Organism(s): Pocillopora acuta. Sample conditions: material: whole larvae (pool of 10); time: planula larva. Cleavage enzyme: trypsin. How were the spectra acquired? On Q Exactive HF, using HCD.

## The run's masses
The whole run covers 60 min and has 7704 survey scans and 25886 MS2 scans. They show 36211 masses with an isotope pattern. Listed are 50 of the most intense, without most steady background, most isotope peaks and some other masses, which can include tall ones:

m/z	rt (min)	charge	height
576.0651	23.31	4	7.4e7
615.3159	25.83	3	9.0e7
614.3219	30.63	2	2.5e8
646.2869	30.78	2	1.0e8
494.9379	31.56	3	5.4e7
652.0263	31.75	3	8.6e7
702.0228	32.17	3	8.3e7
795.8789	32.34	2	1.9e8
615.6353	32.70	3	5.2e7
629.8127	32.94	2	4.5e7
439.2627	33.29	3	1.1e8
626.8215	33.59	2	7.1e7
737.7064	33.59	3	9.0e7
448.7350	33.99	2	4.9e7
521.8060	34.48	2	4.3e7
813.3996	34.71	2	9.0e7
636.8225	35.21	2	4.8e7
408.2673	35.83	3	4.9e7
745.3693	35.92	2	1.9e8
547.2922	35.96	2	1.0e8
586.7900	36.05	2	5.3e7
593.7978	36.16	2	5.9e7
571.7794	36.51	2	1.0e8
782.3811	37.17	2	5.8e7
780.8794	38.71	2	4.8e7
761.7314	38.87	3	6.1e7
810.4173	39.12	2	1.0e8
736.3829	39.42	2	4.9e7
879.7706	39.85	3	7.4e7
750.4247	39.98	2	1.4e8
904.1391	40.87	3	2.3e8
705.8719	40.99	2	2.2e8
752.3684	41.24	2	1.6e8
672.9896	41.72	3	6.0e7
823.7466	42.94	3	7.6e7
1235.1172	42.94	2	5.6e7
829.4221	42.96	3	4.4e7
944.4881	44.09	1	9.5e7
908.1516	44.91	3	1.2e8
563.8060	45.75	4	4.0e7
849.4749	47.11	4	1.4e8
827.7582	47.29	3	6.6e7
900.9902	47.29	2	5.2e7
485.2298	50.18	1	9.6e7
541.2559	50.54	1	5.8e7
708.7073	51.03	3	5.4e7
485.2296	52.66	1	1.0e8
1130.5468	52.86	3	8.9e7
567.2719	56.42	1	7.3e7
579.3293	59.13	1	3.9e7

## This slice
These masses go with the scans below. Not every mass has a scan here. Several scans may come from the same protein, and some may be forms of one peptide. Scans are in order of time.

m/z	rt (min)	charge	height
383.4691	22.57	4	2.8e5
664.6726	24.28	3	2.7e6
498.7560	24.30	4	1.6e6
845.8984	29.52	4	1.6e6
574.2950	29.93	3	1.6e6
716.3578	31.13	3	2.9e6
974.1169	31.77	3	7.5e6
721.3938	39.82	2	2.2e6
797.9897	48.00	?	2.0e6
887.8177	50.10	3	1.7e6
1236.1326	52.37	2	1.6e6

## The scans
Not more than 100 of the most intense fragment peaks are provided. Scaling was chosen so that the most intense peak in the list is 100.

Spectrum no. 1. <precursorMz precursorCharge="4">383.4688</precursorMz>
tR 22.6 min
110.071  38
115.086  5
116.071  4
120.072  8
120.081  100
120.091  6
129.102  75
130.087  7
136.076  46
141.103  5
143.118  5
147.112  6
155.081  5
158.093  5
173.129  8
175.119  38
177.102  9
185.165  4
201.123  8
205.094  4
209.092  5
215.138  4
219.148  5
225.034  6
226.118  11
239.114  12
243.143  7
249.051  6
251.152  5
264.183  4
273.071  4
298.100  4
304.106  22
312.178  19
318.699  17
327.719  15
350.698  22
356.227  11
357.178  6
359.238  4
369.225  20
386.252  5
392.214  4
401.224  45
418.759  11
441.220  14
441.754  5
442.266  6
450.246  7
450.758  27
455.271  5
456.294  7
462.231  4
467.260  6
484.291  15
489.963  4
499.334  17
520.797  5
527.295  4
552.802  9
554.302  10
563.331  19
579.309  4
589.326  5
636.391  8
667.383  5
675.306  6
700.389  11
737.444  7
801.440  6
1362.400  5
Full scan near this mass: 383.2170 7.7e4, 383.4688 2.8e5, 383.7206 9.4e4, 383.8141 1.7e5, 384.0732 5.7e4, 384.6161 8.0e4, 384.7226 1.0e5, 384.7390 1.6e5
Peaks accounted for:
ion	m/z
y1	175.119
y3	450.246
y4	563.331
y5	700.389
y5^2	350.698
y6	801.440
y6^2	401.224
y7^2	450.758
y9^2	552.802
b2	243.143
b3	356.227
b5	484.291
y1-NH3	158.093
y3-CH4SO	386.252
y4-CH4SO	499.334
y5-CH4SO	636.391
y5-CH4SO^2	318.699
y6-CH4SO	737.444
y6-CH4SO^2	369.225
y6-H2O^2	392.214
y7-CH4SO^2	418.759
y7-H2O^2	441.754
y10-H2O^2	579.309
b2-NH3	226.118
b5-NH3	467.260
a5	456.294
int(VT-CO)	173.129
int(GF-CO)	177.102
int(VT)	201.123
int(GF)	205.094
int(TH)	239.114
int(HL)	251.152
H immonium	110.071
F immonium	120.081
What it could be:
  NKIAGFVTHLM[+15.9949]KR (very strong)
Source protein: Small ribosomal subunit protein eS17 (pdam_00011422, A0A3M6T7E3, Pocillopora damicornis)

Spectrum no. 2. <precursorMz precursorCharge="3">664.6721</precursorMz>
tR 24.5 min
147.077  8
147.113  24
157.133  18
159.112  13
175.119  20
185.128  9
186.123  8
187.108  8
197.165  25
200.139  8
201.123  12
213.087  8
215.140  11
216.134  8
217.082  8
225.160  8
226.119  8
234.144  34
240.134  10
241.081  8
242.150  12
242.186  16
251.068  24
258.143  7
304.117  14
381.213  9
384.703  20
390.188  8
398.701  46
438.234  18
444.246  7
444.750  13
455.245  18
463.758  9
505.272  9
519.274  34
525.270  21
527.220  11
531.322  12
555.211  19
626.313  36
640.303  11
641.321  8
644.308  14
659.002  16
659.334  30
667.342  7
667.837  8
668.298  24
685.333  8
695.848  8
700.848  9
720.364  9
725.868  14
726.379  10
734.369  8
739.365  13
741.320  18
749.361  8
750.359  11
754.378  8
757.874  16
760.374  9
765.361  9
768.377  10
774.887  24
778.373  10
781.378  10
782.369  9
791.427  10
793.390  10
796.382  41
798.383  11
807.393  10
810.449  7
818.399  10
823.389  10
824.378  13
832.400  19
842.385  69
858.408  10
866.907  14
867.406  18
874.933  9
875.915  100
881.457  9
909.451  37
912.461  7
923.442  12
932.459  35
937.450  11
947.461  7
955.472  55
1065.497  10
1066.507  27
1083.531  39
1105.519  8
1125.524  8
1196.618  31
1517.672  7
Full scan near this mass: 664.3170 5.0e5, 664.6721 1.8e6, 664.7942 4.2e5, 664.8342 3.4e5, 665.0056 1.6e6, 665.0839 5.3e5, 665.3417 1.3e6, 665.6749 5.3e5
Peaks accounted for:
ion	m/z
y1	147.113
y2	234.144
y3	381.213
y4	438.234
y5	525.270
y6	626.313
y8	842.385
y9	955.472
y10	1083.531
y11	1196.618
y12^2	667.342
y13^2	695.848
y14^2	739.365
y15^2	774.887
y16^2	832.400
y17^2	875.915
y18^2	932.459
b2	242.186
b4	444.246
b5^2	258.143
b7	659.334
b8^2	398.701
b9^2	455.245
b10^2	519.274
b14^2	734.369
b18^2	923.442
y2-H2O	216.134
y8-H2O	824.378
y9-H2O	937.450
y10-NH3	1066.507
y16-H2O^2	823.389
y17-H2O^2	866.907
y17-NH3^2	867.406
b2-NH3	225.160
b7-H2O	641.321
b8-H2O	778.373
b8-NH3^2	390.188
b14-NH3^2	725.868
precursor-NH3^3	659.002
int(LS)	201.123
int(IT)	215.140
int(TD)	217.082
int(LQ)	242.150
What it could be:
  KLSDASGHLQITDTSGFSK (weak)
  KISDASGHLQITDTSGFSK (weak)
The sequence fits with Ile and with Leu.
Source protein: Gelsolin-like domain-containing protein (PMEA_00025899, A0AAU9W0B7, Pocillopora meandrina)

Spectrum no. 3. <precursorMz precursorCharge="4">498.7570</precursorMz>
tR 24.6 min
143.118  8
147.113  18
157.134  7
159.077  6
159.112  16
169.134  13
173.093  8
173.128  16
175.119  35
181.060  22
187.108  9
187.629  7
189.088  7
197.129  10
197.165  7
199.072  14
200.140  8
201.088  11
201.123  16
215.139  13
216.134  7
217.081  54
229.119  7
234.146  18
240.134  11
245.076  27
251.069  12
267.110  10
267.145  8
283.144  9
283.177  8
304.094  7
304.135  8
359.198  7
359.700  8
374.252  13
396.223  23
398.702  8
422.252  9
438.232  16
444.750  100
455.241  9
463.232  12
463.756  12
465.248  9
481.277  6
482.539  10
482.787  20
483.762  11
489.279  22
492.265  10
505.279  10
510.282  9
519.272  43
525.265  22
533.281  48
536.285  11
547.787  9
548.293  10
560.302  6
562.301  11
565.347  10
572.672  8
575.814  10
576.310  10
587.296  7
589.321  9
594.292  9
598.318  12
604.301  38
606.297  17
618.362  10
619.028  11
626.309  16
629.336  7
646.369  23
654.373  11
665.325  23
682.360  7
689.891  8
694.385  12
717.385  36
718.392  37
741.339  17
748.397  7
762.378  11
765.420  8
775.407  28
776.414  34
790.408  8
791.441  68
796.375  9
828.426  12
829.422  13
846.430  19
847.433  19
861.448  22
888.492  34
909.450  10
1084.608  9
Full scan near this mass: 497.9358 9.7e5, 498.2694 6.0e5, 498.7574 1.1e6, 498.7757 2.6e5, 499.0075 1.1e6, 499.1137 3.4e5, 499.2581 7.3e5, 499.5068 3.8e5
Peaks accounted for:
ion	m/z
y1	147.113
y2	234.146
y4	438.232
y5	525.265
y6	626.309
y7	741.339
b8^2	398.702
b9^2	455.241
b10^2	519.272
b11^2	575.814
y2-H2O	216.134
b11^2 isotope	576.310
What it could be:
  KLSDASGHLQITDTSGFSK (weak)
  KISDASGHLQITDTSGFSK (weak)
The sequence fits with Ile and with Leu.
Source protein: Gelsolin-like domain-containing protein (PMEA_00025899, A0AAU9W0B7, Pocillopora meandrina)
Likely interfering peptide: TRFQIELDDAKR (3+, m/z 497.93): y1 175.119, y3 374.252, y4 489.279, b4 533.281, y5 604.301, b5 646.369, y6 717.385, b6 775.407, y7 846.430, b7 888.492

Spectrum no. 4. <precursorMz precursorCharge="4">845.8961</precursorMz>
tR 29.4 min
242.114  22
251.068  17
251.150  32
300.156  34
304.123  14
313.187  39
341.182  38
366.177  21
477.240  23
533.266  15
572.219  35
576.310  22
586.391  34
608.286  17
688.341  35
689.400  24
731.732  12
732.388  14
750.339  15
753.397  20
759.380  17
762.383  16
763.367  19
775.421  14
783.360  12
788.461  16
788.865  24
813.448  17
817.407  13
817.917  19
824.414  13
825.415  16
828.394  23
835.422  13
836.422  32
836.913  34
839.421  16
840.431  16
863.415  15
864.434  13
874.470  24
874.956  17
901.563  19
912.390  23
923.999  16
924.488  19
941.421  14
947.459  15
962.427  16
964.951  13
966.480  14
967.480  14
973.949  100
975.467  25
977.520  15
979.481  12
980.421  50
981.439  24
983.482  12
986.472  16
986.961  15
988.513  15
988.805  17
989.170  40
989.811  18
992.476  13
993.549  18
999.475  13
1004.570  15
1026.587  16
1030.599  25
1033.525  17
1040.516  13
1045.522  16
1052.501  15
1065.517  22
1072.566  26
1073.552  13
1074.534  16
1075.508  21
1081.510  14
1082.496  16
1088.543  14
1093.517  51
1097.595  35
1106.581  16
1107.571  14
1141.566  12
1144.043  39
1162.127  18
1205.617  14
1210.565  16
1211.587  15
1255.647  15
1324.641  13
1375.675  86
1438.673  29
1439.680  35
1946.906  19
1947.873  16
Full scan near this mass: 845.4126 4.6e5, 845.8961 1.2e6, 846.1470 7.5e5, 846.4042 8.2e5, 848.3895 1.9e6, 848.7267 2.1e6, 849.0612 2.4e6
Peaks accounted for:
ion	m/z
y5	586.391
y8	977.520
y9	1106.581
y12	1375.675
y12^2	688.341
y17	1946.906
y17^2	973.949
y21^2	1144.043
b10	980.421
b11	1093.517
y9-H2O	1088.543
y17-H2O^2	964.951
b10-H2O	962.427
b11-H2O	1075.508
a11	1065.517
int(PSG)	242.114
int(PSGV)	341.182
int(PDTEE)	572.219
What it could be:
  TETKEGGYGGLPSGVPDTEEPGDEDFEPTIKK picked at isotope +1 (weak)
Source protein: Gelsolin-like domain-containing protein (PMEA_00025899, A0AAU9W0B7, Pocillopora meandrina), if the peptide is right

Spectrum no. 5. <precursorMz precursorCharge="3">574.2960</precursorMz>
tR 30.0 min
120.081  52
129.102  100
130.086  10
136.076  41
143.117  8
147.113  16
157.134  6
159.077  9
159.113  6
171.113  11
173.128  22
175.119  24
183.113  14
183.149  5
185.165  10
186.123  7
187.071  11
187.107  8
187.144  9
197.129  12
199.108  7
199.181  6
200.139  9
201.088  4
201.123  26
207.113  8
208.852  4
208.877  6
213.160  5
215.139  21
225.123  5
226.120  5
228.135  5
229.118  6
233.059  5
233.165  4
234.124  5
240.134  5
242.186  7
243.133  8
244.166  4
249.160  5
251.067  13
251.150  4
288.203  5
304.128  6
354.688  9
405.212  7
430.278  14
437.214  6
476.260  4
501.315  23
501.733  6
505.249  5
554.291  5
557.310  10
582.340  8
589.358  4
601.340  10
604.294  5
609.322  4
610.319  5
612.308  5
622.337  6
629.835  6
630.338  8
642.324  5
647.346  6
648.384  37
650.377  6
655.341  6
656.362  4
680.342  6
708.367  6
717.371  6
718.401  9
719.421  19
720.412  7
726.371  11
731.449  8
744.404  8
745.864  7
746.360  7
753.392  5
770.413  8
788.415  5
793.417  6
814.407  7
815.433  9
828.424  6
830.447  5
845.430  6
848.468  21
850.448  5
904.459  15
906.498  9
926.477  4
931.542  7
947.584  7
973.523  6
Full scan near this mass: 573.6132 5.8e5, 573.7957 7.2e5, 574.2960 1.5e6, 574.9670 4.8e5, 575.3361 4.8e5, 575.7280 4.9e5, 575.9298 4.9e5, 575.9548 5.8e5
Peaks accounted for:
ion	m/z
y1	175.119
y2	288.203
y4	430.278
y5	501.315
y6	648.384
y7	719.421
y8	848.468
b2	199.108
b7	655.341
b8	726.371
b9^2	437.214
b10^2	501.733
y8-H2O	830.447
b8-H2O	708.367
b8-H2O^2	354.688
a2	171.113
a3	228.135
int(PGKEAA)	554.291
F immonium	120.081
What it could be:
  TPGKEAAAM[+15.9949]EAFAAALR (very strong)
Source protein: T-complex protein 1 subunit beta (pdam_00014615, A0A3M6UZI5, Pocillopora damicornis)

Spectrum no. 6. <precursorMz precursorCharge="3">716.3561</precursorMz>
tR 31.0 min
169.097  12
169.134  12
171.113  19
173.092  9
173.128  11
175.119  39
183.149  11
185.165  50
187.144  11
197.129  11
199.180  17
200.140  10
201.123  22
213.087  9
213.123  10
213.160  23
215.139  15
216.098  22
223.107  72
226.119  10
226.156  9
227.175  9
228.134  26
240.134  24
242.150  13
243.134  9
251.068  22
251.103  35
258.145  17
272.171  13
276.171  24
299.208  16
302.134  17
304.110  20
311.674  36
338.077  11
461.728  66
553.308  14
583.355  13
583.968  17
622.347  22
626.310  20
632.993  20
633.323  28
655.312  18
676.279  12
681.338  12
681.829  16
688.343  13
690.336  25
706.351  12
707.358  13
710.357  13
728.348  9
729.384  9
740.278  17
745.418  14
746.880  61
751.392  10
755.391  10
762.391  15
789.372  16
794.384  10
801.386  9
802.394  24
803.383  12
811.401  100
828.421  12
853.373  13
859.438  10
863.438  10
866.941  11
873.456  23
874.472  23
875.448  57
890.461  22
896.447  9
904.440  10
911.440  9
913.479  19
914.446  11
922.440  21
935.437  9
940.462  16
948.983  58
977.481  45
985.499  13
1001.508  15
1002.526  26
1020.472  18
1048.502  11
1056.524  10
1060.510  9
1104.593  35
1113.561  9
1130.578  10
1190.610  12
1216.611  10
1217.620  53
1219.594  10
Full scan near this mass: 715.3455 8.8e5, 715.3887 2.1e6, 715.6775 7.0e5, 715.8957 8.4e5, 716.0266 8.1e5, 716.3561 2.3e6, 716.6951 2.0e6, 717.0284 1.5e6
Peaks accounted for:
ion	m/z
y1	175.119
y5	622.347
y5^2	311.674
y9^2	461.728
y12^2	626.310
y13^2	690.336
y14^2	746.880
y15^2	811.401
y16^2	875.448
y16^3	583.968
y17^2	948.983
y17^3	632.993
b2	251.103
b5	655.312
b7	896.447
y9-H2O	904.440
y13-H2O^2	681.338
y13-NH3^2	681.829
y15-H2O^2	802.394
y16-NH3^2	866.941
y17-NH3^2	940.462
a2	223.107
precursor-H2O^3	710.357
y17^3 isotope	633.323
What it could be:
  SYFKELQTLDGGADSGFRR (very strong)
Source protein: Gelsolin-like domain-containing protein (PMEA_00025899, A0AAU9W0B7, Pocillopora meandrina)

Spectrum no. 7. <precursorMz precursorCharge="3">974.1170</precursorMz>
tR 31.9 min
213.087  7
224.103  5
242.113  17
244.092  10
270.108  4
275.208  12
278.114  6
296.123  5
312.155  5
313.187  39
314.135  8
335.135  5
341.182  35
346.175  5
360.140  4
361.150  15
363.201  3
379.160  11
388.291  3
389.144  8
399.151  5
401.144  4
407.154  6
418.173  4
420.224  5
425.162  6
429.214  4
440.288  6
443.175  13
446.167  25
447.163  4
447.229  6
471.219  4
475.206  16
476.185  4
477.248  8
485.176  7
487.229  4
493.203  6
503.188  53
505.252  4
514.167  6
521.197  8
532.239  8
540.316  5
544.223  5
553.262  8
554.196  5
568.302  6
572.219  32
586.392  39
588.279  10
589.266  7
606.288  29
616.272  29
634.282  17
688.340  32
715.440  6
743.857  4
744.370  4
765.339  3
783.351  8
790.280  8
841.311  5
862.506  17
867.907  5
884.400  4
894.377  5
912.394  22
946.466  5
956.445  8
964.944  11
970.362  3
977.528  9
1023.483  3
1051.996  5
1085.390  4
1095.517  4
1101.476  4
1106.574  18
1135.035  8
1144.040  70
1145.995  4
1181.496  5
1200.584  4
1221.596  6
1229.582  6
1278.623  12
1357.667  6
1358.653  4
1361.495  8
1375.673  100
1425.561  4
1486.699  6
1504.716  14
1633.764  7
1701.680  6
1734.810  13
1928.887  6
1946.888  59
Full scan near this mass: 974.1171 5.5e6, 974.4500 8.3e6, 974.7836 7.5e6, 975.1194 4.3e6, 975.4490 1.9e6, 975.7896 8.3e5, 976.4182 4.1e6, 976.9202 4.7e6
Peaks accounted for:
ion	m/z
y2	275.208
y3	388.291
y5	586.392
y6	715.440
y7	862.506
y8	977.528
y9	1106.574
y10	1221.596
y11	1278.623
y12	1375.673
y12^2	688.340
y13	1504.716
y14	1633.764
y15	1734.810
y15^2	867.907
y17	1946.888
y18^2	1023.483
y19^2	1051.996
y20^2	1095.517
y21^2	1144.040
y22^2	1200.584
b3	244.092
b4	407.154
b6	521.197
b7	634.282
y12-H2O	1357.667
y12-NH3	1358.653
y13-H2O	1486.699
y13-H2O^2	743.857
y17-H2O	1928.887
y17-H2O^2	964.944
y21-H2O^2	1135.035
b4-H2O	389.144
b5-H2O	446.167
b6-H2O	503.188
b7-H2O	616.272
b11-H2O	956.445
a4	379.160
a6	493.203
a7	606.288
int(PD)	213.087
int(PSG-H2O)	224.103
int(PSG)	242.113
int(PGD)	270.108
int(GGY)	278.114
int(PDT-H2O)	296.123
int(VPD)	312.155
int(PDT)	314.135
int(GGYG)	335.135
int(PSGV)	341.182
int(TEE)	360.140
int(EPGD)	399.151
int(PTIK)	440.288
int(PDTE)	443.175
int(PSGVPD)	553.262
int(PDTEE)	572.219
What it could be:
  EGGYGGLPSGVPDTEEPGDEDFEPTIKK (very strong)
Source protein: Gelsolin-like domain-containing protein (PMEA_00025899, A0AAU9W0B7, Pocillopora meandrina)

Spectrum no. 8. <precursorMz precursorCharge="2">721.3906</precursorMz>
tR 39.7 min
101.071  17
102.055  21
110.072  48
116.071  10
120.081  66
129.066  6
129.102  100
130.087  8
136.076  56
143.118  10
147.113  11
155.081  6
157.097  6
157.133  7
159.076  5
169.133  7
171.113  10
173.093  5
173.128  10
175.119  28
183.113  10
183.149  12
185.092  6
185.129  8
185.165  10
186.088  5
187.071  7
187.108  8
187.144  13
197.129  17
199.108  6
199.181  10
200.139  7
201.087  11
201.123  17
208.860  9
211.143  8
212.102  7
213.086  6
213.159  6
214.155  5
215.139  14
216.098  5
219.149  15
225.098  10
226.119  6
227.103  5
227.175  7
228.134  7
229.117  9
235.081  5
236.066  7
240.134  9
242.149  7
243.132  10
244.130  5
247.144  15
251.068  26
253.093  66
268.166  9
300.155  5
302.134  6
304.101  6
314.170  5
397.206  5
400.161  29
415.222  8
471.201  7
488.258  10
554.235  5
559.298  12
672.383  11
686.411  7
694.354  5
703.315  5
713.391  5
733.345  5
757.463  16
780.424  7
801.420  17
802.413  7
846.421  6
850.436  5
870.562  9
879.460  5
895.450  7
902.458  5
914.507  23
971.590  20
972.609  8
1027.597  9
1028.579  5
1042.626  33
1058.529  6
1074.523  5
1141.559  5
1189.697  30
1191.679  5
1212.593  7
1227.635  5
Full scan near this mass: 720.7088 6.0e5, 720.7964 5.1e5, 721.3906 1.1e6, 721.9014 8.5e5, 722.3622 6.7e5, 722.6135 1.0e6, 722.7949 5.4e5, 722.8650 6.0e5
Peaks accounted for:
ion	m/z
y1	175.119
y7	757.463
y9	971.590
y10	1042.626
y11	1189.697
b2	253.093
b3	400.161
b4	471.201
b2-H2O	235.081
b5-H2O	554.235
a2	225.098
int(AVE)	300.155
E immonium	102.055
H immonium	110.072
F immonium	120.081
What it could be:
  DHFATLAVEAVLR (very strong)
Source protein: T-complex protein 1 subunit beta (pdam_00014615, A0A3M6UZI5, Pocillopora damicornis)

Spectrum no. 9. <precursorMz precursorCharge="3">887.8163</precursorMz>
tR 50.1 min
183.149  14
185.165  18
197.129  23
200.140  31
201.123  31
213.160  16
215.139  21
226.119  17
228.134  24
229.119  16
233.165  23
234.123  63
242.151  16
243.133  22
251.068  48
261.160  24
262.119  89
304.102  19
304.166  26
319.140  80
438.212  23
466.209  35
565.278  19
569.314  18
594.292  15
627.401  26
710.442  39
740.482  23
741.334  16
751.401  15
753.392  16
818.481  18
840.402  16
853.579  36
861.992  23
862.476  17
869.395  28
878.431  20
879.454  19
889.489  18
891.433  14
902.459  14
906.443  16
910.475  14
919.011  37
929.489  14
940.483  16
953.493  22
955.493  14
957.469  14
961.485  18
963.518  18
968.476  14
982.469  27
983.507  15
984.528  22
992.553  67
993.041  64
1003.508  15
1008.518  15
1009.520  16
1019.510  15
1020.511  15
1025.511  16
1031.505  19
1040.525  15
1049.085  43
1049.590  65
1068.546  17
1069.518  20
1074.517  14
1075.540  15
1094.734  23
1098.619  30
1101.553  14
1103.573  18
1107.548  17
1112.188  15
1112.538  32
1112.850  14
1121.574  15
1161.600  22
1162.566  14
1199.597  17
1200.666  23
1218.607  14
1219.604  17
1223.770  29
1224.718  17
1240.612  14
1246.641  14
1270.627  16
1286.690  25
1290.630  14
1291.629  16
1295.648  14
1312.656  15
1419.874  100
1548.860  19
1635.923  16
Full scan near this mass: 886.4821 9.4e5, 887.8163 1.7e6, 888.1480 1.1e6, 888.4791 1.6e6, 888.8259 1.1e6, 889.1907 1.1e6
Peaks accounted for:
ion	m/z
y5	627.401
y6	740.482
y10	1223.770
y12	1419.874
y12^2	710.442
y14	1635.923
y14^2	818.481
y15^2	861.992
y16^2	919.011
y17^2	992.553
y18^2	1049.085
y19^2	1098.619
y21^2	1200.666
b2	262.119
b3	319.140
b4	466.209
b5	565.278
a2	234.123
a4	438.212
int(GFV)	304.166
y18^2 isotope	1049.590
What it could be:
  NFGFVIFNSSEPVEQILINRPIK (very strong)
Source protein: NTF2 domain-containing protein (pdam_00001712, A0A3M6UQL8, Pocillopora damicornis)

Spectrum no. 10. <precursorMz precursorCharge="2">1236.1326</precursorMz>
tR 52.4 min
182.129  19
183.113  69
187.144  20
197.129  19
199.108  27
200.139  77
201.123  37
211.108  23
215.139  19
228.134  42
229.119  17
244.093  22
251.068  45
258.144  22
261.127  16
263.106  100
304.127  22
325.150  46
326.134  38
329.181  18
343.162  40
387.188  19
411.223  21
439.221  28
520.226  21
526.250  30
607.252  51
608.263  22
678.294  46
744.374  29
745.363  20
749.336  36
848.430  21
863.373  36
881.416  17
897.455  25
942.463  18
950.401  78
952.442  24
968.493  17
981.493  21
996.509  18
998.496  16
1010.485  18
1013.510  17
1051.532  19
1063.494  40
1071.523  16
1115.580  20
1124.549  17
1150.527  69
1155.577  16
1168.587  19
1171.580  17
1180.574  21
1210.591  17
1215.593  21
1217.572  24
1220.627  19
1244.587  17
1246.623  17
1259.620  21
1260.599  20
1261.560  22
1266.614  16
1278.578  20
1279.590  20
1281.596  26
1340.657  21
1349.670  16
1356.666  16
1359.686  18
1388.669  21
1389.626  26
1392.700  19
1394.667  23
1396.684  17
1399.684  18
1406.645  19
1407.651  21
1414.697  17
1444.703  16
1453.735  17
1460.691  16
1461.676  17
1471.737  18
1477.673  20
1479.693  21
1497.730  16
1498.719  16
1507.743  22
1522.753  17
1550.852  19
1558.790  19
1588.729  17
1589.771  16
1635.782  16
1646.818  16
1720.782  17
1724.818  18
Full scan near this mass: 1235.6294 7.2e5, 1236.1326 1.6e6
Peaks accounted for:
ion	m/z
b12	1388.669
y2-H2O	200.139
y2-NH3	201.123
y3-H2O	329.181
What it could be:
  NHGESAHEDRRVPSLQTLPEAK (very weak)

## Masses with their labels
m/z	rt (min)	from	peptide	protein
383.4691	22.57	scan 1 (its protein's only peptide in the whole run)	NKIAGFVTHLM[+15.9949]KR	Small ribosomal subunit protein eS17 (A0A3M6T7E3) (rests on one peptide)
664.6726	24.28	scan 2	KLSDASGHLQITDTSGFSK (I or L uncertain)	Gelsolin-like domain-containing protein (A0AAU9W0B7)
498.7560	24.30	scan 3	KLSDASGHLQITDTSGFSK (I or L uncertain)	Gelsolin-like domain-containing protein (A0AAU9W0B7)
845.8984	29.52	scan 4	TETKEGGYGGLPSGVPDTEEPGDEDFEPTIKK picked at isotope +1 (uncertain)	Gelsolin-like domain-containing protein (A0AAU9W0B7), if the peptide is right
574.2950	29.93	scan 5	TPGKEAAAM[+15.9949]EAFAAALR	T-complex protein 1 subunit beta (A0A3M6UZI5)
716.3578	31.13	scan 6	SYFKELQTLDGGADSGFRR	Gelsolin-like domain-containing protein (A0AAU9W0B7)
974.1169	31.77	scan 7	EGGYGGLPSGVPDTEEPGDEDFEPTIKK	Gelsolin-like domain-containing protein (A0AAU9W0B7)
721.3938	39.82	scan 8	DHFATLAVEAVLR	T-complex protein 1 subunit beta (A0A3M6UZI5)
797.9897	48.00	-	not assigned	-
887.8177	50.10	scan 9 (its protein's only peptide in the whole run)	NFGFVIFNSSEPVEQILINRPIK	NTF2 domain-containing protein (A0A3M6UQL8) (rests on one peptide)
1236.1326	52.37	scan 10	NHGESAHEDRRVPSLQTLPEAK (only a guess)	-

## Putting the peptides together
- Scans 2, 3, 6 and 7: 3 peptides of Gelsolin-like domain-containing protein (PMEA_00025899, A0AAU9W0B7, Pocillopora meandrina). These scans cover residues 141-159 and 243-288 of its 355 residues. Scan 4 may belong here too.
- Scans 5 and 8: 2 peptides of T-complex protein 1 subunit beta (pdam_00014615, A0A3M6UZI5, Pocillopora damicornis). These scans cover residues 175-187 and 426-442 of its 567 residues.